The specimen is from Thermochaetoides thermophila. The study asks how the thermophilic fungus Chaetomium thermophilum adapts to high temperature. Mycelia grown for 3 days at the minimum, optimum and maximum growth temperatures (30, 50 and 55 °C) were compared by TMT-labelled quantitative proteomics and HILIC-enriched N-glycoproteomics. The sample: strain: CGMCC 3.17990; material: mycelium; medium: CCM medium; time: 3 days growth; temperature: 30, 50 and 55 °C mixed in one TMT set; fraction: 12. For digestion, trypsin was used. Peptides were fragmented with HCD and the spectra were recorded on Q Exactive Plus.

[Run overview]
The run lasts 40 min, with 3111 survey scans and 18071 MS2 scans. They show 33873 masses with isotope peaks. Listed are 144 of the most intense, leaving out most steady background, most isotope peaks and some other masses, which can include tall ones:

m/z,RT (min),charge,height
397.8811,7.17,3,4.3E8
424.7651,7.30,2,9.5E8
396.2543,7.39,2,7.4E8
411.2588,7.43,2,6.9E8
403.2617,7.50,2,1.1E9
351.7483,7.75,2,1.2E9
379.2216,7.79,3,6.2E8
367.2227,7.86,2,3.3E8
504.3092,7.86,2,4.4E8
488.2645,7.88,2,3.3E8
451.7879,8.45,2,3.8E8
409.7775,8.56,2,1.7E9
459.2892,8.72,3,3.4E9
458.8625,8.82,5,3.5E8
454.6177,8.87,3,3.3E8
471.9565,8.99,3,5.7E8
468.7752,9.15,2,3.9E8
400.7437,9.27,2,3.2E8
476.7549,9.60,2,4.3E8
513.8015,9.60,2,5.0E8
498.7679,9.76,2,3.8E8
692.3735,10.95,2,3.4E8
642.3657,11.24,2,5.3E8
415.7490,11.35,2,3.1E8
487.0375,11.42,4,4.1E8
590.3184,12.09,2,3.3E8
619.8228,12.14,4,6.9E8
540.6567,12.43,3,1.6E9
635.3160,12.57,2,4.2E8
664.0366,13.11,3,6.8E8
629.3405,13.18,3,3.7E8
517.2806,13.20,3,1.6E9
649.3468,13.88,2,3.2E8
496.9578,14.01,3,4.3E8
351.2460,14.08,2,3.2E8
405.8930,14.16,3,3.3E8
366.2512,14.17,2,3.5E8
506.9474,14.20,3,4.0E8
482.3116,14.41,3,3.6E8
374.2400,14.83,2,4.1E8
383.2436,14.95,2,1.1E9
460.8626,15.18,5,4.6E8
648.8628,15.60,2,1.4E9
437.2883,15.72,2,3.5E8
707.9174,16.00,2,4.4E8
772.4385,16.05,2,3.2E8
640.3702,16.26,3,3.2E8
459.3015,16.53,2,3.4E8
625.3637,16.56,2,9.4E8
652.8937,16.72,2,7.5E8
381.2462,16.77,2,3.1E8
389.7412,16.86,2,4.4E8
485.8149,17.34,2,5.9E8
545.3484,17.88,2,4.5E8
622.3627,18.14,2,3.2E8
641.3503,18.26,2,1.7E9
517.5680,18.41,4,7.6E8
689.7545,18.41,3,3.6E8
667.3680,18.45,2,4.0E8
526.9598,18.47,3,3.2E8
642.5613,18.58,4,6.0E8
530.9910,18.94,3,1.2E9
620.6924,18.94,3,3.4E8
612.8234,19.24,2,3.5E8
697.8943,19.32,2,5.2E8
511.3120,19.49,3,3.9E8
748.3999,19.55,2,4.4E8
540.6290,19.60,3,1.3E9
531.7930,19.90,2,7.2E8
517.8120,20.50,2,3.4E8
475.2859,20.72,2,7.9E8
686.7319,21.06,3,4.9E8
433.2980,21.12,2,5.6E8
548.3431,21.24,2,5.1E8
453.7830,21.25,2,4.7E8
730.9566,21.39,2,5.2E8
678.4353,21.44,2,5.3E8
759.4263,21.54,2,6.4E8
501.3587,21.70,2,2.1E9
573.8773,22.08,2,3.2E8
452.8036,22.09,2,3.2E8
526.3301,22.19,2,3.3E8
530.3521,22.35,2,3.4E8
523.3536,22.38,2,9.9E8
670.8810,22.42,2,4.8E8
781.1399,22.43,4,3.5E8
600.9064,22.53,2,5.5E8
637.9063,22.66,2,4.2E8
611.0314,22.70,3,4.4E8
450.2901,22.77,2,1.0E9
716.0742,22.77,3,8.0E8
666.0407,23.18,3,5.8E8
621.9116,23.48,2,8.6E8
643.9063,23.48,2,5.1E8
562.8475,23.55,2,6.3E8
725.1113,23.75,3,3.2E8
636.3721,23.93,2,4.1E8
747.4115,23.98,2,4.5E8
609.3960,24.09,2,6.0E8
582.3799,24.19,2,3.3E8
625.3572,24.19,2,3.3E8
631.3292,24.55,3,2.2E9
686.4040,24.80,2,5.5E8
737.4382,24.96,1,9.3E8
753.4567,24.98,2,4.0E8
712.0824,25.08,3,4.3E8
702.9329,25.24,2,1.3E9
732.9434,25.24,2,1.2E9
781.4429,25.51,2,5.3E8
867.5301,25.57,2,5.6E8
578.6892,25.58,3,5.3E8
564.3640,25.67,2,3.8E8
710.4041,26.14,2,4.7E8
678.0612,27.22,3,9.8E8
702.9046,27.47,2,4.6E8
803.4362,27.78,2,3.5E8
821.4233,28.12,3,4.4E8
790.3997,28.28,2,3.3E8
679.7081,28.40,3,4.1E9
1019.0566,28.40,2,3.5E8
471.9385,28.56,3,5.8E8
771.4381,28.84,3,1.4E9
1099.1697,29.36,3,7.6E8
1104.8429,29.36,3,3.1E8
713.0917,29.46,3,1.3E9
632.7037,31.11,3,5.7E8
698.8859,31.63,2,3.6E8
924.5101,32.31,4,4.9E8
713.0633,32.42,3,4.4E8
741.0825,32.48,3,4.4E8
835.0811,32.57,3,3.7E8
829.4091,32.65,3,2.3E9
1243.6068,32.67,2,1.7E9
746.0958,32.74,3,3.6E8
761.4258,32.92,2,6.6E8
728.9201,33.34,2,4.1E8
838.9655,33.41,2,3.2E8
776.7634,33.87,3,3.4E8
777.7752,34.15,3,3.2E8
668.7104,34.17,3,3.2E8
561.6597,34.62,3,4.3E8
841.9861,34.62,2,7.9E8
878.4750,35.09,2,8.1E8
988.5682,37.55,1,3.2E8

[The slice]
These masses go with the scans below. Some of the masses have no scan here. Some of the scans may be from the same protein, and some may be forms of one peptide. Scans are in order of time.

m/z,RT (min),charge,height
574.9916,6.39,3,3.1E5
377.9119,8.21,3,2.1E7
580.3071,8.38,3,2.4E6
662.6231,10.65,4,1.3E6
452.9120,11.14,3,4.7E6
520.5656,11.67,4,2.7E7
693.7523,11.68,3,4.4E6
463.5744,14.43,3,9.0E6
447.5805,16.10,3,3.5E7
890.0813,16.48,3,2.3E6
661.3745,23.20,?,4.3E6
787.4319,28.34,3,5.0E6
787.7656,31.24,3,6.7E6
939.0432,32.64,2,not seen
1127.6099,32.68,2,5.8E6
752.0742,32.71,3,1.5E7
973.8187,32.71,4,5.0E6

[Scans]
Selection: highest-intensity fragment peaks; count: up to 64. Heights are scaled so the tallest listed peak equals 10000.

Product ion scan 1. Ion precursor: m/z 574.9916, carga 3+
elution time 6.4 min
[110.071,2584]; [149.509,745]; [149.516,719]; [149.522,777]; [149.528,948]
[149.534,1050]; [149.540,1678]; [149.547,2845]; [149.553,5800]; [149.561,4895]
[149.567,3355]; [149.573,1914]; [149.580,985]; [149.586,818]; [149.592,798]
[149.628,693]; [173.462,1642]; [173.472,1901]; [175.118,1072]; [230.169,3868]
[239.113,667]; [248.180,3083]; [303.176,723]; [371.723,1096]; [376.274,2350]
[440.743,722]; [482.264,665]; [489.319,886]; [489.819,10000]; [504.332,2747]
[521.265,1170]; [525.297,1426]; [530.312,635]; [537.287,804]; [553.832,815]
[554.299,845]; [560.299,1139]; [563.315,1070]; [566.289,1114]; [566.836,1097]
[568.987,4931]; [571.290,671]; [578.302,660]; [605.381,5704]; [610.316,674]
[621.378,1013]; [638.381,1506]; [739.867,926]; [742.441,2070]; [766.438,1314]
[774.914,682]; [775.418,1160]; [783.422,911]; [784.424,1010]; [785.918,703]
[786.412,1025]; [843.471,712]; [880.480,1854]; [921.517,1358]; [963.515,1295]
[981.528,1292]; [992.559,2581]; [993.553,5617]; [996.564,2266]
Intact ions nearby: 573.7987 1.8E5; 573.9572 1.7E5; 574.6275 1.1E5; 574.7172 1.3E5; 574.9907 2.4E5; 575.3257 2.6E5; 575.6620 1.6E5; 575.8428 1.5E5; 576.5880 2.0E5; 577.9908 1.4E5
Putative peptide: (+229.16)-HSALQNTHTQK(+229.16), probability 99%
Source protein: YTH domain-containing protein (CTHT_0040560, G0SA06, Chaetomium thermophilum)
What each peak is:
110.07,H immonium
230.17,tag ion
371.72,y4 2+
376.27,y1
440.74,b6 2+
482.26,b7-H2O 2+
504.33,y2
525.30,b3
568.99,precursor-H2O 3+
605.38,y3
610.32,b9 2+
638.38,b4
742.44,y4
766.44,b5
880.48,b6
963.52,b7-H2O
981.53,b7

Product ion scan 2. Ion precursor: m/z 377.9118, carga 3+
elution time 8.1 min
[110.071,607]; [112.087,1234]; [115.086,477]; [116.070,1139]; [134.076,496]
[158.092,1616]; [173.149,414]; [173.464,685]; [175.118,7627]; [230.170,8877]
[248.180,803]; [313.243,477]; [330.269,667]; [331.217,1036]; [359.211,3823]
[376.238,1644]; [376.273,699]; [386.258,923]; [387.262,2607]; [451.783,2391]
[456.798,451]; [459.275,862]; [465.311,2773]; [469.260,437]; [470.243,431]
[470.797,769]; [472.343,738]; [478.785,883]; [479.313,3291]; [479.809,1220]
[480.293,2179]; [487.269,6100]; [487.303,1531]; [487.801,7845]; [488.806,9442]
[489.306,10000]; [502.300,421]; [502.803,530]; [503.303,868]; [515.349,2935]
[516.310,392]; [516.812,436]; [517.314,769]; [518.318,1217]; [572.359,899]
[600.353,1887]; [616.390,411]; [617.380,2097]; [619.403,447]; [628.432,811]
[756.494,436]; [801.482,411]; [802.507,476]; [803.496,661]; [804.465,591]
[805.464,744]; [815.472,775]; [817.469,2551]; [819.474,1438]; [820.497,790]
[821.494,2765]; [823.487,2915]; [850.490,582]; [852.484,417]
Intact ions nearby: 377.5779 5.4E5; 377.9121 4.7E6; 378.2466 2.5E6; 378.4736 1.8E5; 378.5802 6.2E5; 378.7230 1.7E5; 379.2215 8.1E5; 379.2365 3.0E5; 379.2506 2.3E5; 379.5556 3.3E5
Putative peptide: none found

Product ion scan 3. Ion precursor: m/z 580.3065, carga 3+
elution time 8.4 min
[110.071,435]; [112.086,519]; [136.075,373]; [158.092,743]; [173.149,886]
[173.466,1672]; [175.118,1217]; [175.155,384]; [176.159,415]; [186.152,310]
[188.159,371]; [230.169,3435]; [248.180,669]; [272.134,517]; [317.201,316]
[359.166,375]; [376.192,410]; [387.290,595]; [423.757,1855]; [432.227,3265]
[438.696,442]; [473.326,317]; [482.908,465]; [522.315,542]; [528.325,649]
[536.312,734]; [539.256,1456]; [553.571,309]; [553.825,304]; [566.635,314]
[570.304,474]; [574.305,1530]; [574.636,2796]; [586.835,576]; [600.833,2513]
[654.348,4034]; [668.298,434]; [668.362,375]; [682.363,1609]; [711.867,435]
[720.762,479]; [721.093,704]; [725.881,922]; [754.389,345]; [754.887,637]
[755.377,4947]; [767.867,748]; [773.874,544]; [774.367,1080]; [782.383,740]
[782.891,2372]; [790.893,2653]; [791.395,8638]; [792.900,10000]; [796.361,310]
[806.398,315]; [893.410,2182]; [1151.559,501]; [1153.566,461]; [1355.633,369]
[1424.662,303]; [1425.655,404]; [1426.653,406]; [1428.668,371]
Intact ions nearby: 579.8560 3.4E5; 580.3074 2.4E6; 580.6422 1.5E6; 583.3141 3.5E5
Putative peptide: (+229.16)-SD(+57.02)K(+229.16)PQEYSGGR, probability 75%
Source protein: protein disulfide-isomerase (CTHT_0065740, G0SGB6, Chaetomium thermophilum), if the peptide is right
What each peak is:
112.09,R-NH3 immonium
136.08,Y immonium
158.09,y1-NH3
175.12,y1
230.17,tag ion
272.13,y3-NH3
317.20,b1
359.17,y4-NH3
376.19,y4
423.76,b3 2+
438.70,y8-NH3 2+
536.31,b5 2+
539.26,y5
574.31,precursor-H2O 3+
574.64,precursor-NH3 3+
600.83,b6 2+
668.30,y6
682.36,b7 2+
711.87,y10 2+
725.88,b8 2+
754.39,b9 2+
796.36,y7
893.41,y8

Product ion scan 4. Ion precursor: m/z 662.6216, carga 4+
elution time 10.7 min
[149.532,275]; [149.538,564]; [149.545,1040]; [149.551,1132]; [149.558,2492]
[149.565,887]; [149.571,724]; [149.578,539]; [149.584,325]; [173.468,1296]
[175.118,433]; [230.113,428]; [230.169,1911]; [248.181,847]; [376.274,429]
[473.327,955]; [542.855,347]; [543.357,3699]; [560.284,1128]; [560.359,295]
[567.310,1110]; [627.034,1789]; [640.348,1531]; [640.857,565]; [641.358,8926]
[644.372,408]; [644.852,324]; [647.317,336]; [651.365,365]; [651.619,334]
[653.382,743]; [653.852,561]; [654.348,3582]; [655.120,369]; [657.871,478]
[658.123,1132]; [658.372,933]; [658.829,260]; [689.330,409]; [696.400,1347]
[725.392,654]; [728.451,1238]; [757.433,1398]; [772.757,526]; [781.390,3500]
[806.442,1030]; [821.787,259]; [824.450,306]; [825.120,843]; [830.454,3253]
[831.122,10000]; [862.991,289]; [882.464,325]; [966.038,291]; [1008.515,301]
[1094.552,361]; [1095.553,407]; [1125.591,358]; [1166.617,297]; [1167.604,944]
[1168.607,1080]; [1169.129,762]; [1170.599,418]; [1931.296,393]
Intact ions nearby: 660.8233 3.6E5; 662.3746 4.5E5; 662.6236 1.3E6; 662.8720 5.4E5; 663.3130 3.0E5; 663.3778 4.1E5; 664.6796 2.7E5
Putative peptide: (+229.16)-TGGDESK(+229.16)PSEDK(+229.16)PASPK(+229.16) as its M+1 isotope, probability 99%
Source protein: Calcium-dependent cysteine-type endopeptidase-like protein (CTHT_0052240, G0SDL8, Chaetomium thermophilum)
What each peak is:
230.17,tag ion
376.27,y1
473.33,y2
543.36,y6 2+
560.28,b4
560.36,y3
567.31,b7 2+
640.35,b12 3+
653.38,y12 3+
657.87,precursor-H2O 4+
658.12,precursor-H2O 4+ isotope
658.37,precursor-H2O 4+ 2nd isotope
689.33,b5
696.40,y13 3+
725.39,b15 3+
728.45,y5
757.43,y10 2+
772.76,y16 3+
781.39,b11 2+

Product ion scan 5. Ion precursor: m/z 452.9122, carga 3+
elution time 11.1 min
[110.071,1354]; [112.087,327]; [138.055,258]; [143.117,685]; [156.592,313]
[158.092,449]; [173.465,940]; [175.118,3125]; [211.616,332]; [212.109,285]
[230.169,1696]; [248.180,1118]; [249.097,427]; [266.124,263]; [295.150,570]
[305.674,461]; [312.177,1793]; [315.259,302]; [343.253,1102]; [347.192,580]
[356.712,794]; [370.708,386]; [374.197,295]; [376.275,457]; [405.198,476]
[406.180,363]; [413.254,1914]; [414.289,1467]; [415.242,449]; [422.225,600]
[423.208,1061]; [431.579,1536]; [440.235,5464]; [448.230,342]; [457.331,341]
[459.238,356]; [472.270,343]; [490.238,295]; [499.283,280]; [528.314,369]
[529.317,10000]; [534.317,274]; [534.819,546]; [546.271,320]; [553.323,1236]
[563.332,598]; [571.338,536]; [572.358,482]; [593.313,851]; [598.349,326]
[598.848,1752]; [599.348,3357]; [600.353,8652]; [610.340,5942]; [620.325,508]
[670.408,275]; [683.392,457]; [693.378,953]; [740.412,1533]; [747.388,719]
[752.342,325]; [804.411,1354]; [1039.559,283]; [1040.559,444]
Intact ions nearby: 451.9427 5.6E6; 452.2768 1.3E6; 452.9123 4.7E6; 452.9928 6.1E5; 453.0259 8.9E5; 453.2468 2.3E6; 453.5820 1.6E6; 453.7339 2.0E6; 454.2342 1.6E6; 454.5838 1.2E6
Putative peptide: (+229.16)-LADAM(+15.99)GIQHR, probability 99%
Source protein: Acetolactate synthase (CTHT_0031330, G0S4K5, Chaetomium thermophilum)
What each peak is:
110.07,H immonium
112.09,R-NH3 immonium
156.59,y2 2+
158.09,y1-NH3
175.12,y1
212.11,y3-NH3 2+
230.17,tag ion
266.12,int(QH)
295.15,y2-NH3
305.67,y5 2+
312.18,y2
315.26,a1
343.25,b1
414.29,b2
422.23,y3-H2O
423.21,y3-NH3
431.58,precursor-CH4SO 3+
440.24,y3
529.32,b3
553.32,y4
572.36,a4
593.31,y5-NH3
600.35,b4
610.34,y5
683.39,b5-CH4SO
693.38,y6-CH4SO
740.41,b6-CH4SO
747.39,b5
804.41,b6

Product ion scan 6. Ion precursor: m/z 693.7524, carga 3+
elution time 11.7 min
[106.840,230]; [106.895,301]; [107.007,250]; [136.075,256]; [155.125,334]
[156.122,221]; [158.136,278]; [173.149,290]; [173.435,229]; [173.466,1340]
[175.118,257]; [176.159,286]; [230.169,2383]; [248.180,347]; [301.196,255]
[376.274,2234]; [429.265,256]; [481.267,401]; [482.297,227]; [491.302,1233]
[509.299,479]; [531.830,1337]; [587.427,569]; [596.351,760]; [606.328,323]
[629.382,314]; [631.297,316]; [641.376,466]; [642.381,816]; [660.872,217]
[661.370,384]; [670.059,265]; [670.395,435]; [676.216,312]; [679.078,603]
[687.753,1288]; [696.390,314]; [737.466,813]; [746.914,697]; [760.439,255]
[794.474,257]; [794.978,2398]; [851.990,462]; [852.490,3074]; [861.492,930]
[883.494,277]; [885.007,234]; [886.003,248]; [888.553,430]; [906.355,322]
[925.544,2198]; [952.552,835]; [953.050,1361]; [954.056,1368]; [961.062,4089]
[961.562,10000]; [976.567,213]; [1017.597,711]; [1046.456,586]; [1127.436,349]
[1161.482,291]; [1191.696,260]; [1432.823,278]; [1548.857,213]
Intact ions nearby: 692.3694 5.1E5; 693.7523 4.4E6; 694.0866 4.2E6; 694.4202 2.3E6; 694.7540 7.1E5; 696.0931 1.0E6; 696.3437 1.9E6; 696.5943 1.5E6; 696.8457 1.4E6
Putative peptide: (+229.16)-K(+229.16)TAEEVK(+229.16)DDK(+229.16), probability 99%
Source protein: protein disulfide-isomerase (CTHT_0065740, G0SGB6, Chaetomium thermophilum)
What each peak is:
230.17,tag ion
376.27,y1
482.30,y4 2+
491.30,y2
509.30,b5 2+
531.83,y5 2+
587.43,b1
596.35,y6 2+
606.33,y3
660.87,y7 2+
687.75,precursor-H2O 3+
696.39,y8 2+
737.47,b7 2+
746.91,y9 2+
794.98,b8 2+
852.49,b9 2+
888.55,b4
1017.60,b5
1191.70,y6

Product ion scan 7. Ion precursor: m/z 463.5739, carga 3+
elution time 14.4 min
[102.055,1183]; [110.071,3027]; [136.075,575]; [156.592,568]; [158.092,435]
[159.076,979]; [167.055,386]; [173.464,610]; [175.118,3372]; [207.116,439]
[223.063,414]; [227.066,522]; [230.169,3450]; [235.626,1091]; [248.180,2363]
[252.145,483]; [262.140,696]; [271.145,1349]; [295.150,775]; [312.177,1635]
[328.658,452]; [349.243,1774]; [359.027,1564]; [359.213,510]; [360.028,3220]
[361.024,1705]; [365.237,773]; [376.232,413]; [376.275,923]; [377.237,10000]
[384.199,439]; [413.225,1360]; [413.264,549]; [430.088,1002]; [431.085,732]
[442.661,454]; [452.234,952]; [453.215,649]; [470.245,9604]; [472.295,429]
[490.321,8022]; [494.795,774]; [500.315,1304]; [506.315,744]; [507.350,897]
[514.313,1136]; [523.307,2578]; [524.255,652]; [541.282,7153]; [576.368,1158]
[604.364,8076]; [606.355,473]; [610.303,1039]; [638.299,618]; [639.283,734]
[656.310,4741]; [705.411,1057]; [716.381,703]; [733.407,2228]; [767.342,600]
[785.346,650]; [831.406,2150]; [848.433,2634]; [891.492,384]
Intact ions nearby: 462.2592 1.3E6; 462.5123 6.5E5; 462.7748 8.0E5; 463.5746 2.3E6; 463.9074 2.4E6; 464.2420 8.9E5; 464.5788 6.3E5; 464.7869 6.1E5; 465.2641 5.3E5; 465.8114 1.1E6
Putative peptide: (+229.16)-FLNEN(+0.98)AGTHR, probability 99%
Source protein: protein disulfide-isomerase (CTHT_0065740, G0SGB6, Chaetomium thermophilum)
What each peak is:
102.06,E immonium
110.07,H immonium
156.59,y2 2+
158.09,y1-NH3
159.08,int(GT)
175.12,y1
207.12,y3 2+
230.17,tag ion
235.63,y4 2+
262.14,y5-H2O 2+
271.15,y5 2+
295.15,y2-NH3
312.18,y2
328.66,y6 2+
349.24,a1
377.24,b1
413.23,y3
452.23,y4-H2O
453.22,y4-NH3
470.25,y4
490.32,b2
524.26,y5-NH3
541.28,y5
576.37,a3
604.36,b3
638.30,y6-H2O
639.28,y6-NH3
656.31,y6
705.41,a4
716.38,b4-NH3
733.41,b4
767.34,y7-H2O
785.35,y7
831.41,b5-NH3
848.43,b5

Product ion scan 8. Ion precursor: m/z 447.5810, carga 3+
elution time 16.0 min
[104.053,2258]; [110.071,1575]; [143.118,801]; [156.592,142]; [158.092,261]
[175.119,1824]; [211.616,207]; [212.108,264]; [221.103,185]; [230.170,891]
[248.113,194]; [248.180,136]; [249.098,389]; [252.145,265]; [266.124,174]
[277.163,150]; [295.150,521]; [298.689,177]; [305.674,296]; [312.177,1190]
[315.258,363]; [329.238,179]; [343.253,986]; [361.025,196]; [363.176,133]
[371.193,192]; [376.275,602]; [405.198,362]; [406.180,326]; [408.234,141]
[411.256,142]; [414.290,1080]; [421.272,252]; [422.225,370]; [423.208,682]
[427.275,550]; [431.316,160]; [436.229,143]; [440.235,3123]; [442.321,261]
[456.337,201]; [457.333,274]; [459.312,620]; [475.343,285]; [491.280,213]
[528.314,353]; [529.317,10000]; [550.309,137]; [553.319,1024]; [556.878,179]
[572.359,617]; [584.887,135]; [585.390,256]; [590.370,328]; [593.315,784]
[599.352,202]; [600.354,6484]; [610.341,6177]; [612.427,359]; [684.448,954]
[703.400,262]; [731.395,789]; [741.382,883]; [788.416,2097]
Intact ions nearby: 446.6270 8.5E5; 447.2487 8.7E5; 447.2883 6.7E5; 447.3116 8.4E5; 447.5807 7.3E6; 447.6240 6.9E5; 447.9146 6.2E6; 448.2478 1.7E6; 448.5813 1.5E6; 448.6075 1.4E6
Relative to scan 5, this peptide measures about 15.99 Da lighter. Recurring here: scan 5's b4, y1, y2, y2 2+, y3, y4, y5 and y5 2+. Moved by the same mass: that scan's b5 to 731.40, b6 to 788.42.
Putative peptide: (+229.16)-LADAMGIQHR, probability 99%
Source protein: Acetolactate synthase (CTHT_0031330, G0S4K5, Chaetomium thermophilum)
What each peak is:
104.05,M immonium
110.07,H immonium
156.59,y2 2+
158.09,y1-NH3
175.12,y1
212.11,y3-NH3 2+
230.17,tag ion
266.12,int(QH)
277.16,y4 2+
295.15,y2-NH3
305.67,y5 2+
312.18,y2
315.26,a1
343.25,b1
371.19,y6 2+
414.29,b2
422.23,y3-H2O
423.21,y3-NH3
436.23,int(GIQH)
440.24,y3
529.32,b3
553.32,y4
572.36,a4
593.32,y5-NH3
600.35,b4
610.34,y5
703.40,a5
731.40,b5
741.38,y6
788.42,b6

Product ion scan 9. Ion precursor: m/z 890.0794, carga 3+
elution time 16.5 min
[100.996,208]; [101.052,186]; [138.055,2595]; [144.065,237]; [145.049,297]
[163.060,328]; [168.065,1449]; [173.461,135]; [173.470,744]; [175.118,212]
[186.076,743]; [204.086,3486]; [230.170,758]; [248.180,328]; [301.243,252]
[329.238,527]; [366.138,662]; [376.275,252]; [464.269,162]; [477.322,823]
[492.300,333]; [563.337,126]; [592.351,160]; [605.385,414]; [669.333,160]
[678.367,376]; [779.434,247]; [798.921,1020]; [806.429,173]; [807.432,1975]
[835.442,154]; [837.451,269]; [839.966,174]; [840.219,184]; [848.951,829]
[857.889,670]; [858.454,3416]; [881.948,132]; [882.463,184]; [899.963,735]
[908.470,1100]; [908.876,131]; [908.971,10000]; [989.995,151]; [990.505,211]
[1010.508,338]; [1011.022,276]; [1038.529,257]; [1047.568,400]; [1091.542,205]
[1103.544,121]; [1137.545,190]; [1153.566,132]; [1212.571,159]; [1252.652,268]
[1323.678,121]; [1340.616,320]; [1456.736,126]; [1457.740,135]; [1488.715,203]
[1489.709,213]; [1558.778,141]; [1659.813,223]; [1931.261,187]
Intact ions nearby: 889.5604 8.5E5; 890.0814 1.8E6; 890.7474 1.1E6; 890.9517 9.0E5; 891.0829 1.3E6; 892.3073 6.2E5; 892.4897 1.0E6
Putative peptide: unknown

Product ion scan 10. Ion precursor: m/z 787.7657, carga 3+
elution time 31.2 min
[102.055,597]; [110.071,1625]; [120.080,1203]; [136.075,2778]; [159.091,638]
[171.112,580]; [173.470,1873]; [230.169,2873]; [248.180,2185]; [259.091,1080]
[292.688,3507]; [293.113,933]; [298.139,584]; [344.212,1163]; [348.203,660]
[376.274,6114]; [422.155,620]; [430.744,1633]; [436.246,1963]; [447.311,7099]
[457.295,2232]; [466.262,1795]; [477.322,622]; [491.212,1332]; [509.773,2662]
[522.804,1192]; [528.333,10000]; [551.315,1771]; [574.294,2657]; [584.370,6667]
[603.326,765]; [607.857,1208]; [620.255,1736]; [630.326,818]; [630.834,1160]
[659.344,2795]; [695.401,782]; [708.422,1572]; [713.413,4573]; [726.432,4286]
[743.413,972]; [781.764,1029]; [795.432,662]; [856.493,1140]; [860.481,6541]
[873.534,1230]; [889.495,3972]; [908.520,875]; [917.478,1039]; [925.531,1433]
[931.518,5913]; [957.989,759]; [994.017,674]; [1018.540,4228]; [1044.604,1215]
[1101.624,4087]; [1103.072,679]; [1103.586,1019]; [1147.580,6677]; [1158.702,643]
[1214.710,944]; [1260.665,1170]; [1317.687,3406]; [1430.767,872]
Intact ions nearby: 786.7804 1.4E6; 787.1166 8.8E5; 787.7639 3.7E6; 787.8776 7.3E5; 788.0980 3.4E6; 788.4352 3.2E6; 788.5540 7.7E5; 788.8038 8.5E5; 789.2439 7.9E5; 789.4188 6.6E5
Putative peptide: (+229.16)-NLAPTYEELGLAFEHAK(+229.16), probability 99%
Source protein: protein disulfide-isomerase (CTHT_0065740, G0SGB6, Chaetomium thermophilum)
What each peak is:
102.06,E immonium
110.07,H immonium
120.08,F immonium
136.08,Y immonium
171.11,int(LG)
230.17,tag ion
259.09,int(EE)
292.69,y3 2+
293.11,int(YE)
344.21,b1
348.20,y4-H2O 2+
376.27,y1
422.16,int(YEE)
430.74,y5 2+
447.31,y2
457.30,b2
466.26,y6 2+
491.21,int(PTYE)
522.80,y7 2+
528.33,b3
551.32,y8 2+
584.37,y3
607.86,y9 2+
620.26,int(PTYEE)
695.40,y4-H2O
708.42,b5-H2O
713.41,y4
726.43,b5
781.76,precursor-H2O 3+
860.48,y5
889.50,b6
917.48,y14 2+
931.52,y6
957.99,b15 2+
1018.54,b7
1044.60,y7
1101.62,y8
1147.58,b8
1214.71,y9
1260.67,b9
1317.69,b10
1430.77,b11

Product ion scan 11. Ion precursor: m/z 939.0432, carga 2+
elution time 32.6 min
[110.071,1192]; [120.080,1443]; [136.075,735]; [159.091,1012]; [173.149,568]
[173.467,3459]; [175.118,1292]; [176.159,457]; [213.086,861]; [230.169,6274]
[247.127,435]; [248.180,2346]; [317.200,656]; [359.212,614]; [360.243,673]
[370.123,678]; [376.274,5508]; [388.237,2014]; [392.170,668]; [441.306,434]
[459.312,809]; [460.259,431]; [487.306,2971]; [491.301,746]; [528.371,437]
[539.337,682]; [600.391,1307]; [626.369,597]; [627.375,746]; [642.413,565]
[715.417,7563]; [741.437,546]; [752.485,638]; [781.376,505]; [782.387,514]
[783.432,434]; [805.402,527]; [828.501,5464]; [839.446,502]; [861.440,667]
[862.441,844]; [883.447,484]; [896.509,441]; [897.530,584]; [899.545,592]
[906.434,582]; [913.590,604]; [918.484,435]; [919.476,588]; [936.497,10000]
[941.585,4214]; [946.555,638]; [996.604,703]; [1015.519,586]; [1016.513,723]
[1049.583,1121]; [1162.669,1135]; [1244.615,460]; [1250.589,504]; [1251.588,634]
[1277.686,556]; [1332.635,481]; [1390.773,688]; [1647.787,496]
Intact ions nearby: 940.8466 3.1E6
Putative peptide: (+229.16)-SAVLDLIPSNFDK(+229.16), probability 99%
Source protein: protein disulfide-isomerase (CTHT_0065740, G0SGB6, Chaetomium thermophilum)
What each peak is:
120.08,F immonium
230.17,tag ion
317.20,b1
360.24,a2
376.27,y1
388.24,b2
459.31,a3
487.31,b3
491.30,y2
600.39,b4
715.42,b5
828.50,b6
839.45,y5
913.59,a7
918.48,y6-H2O
919.48,y6-NH3
936.50,y6
941.59,b7
1049.58,y7
1162.67,y8
1277.69,y9
1390.77,y10

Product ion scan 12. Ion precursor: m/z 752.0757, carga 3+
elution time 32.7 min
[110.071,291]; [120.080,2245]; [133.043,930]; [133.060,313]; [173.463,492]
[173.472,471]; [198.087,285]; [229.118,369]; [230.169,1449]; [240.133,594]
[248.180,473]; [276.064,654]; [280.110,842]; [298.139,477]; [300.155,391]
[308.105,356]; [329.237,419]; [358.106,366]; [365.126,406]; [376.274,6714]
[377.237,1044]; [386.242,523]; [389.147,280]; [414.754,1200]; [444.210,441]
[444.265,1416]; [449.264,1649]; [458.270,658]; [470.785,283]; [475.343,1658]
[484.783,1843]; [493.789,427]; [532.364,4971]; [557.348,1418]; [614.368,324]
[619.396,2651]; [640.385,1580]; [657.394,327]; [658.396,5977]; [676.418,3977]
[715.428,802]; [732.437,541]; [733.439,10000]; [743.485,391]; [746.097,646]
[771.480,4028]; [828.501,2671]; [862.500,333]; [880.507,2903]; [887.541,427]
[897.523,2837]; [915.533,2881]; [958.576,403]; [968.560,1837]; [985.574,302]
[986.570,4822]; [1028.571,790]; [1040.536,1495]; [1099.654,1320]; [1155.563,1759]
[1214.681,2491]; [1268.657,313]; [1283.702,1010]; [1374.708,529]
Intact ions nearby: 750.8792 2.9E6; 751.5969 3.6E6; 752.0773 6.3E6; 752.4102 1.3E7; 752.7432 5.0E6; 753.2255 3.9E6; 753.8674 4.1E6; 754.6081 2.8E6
Putative peptide: (+229.16)-VDLTIGSALDC(+57.02)FGGSGVK(+229.16), probability 99%
Source protein: 1-(5-phosphoribosyl)-5-[(5-phosphoribosylamino)methylideneamino] imidazole-4-carboxamide isomerase (CTHT_0024590, G0S5F2, Chaetomium thermophilum)
What each peak is:
120.08,F immonium
133.04,C(cam) immonium
229.12,int(DL)
230.17,tag ion
276.06,int(DC(+57.02))
280.11,int(C(+57.02)F-CO)
300.16,int(ALD)
308.11,int(C(+57.02)F)
329.24,b1
365.13,int(C(+57.02)FG)
376.27,y1
389.15,int(LDC(+57.02))
444.27,b2
475.34,y2
532.36,y3
557.35,b3
619.40,y4
640.39,b4-H2O
658.40,b4
676.42,y5
715.43,y6-H2O
733.44,y6
743.49,a5
771.48,b5
828.50,b6
862.50,y7-H2O
880.51,y7
887.54,a7
897.52,b7-H2O
915.53,b7
958.58,a8
968.56,b8-H2O
986.57,b8
1040.54,y8
1099.65,b9
1155.56,y9
1214.68,b10
1268.66,y10
1374.71,b11

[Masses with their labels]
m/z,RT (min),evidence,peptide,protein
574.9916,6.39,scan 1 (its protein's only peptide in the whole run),(+229.16)-HSALQNTHTQK(+229.16),YTH domain-containing protein (G0SA06) (rests on one peptide)
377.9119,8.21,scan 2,unassigned,-
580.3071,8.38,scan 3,(+229.16)-SD(+57.02)K(+229.16)PQEYSGGR (uncertain),"protein disulfide-isomerase (G0SGB6), if the peptide is right"
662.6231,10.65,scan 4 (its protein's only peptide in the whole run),(+229.16)-TGGDESK(+229.16)PSEDK(+229.16)PASPK(+229.16) as its M+1 isotope,Calcium-dependent cysteine-type endopeptidase-like protein (G0SDL8) (rests on one peptide)
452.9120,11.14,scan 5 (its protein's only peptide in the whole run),(+229.16)-LADAM(+15.99)GIQHR,Acetolactate synthase (G0S4K5) (rests on one peptide)
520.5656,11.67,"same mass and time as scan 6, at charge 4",(+229.16)-K(+229.16)TAEEVK(+229.16)DDK(+229.16),protein disulfide-isomerase (G0SGB6)
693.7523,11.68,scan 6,(+229.16)-K(+229.16)TAEEVK(+229.16)DDK(+229.16),protein disulfide-isomerase (G0SGB6)
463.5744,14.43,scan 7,(+229.16)-FLNEN(+0.98)AGTHR,protein disulfide-isomerase (G0SGB6)
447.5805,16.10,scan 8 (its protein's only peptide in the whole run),(+229.16)-LADAMGIQHR,Acetolactate synthase (G0S4K5) (rests on one peptide)
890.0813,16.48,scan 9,unassigned,-
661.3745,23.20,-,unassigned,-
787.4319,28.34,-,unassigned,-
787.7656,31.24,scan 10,(+229.16)-NLAPTYEELGLAFEHAK(+229.16),protein disulfide-isomerase (G0SGB6)
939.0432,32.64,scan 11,(+229.16)-SAVLDLIPSNFDK(+229.16),protein disulfide-isomerase (G0SGB6)
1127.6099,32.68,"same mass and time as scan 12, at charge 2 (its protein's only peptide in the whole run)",(+229.16)-VDLTIGSALDC(+57.02)FGGSGVK(+229.16),1-(5-phosphoribosyl)-5-[(5-phosphoribosylamino)methylideneamino] imidazole-4-carboxamide isomerase (G0S5F2) (rests on one peptide)
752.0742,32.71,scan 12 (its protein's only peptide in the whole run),(+229.16)-VDLTIGSALDC(+57.02)FGGSGVK(+229.16),1-(5-phosphoribosyl)-5-[(5-phosphoribosylamino)methylideneamino] imidazole-4-carboxamide isomerase (G0S5F2) (rests on one peptide)
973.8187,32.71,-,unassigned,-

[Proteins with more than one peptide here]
- Scans 6, 7, 10 and 11: 4 peptides of protein disulfide-isomerase (CTHT_0065740, G0SGB6, Chaetomium thermophilum). These scans cover residues 20-32, 55-71, 245-254 and 293-302 of its 372 residues. Scan 3 may belong here too.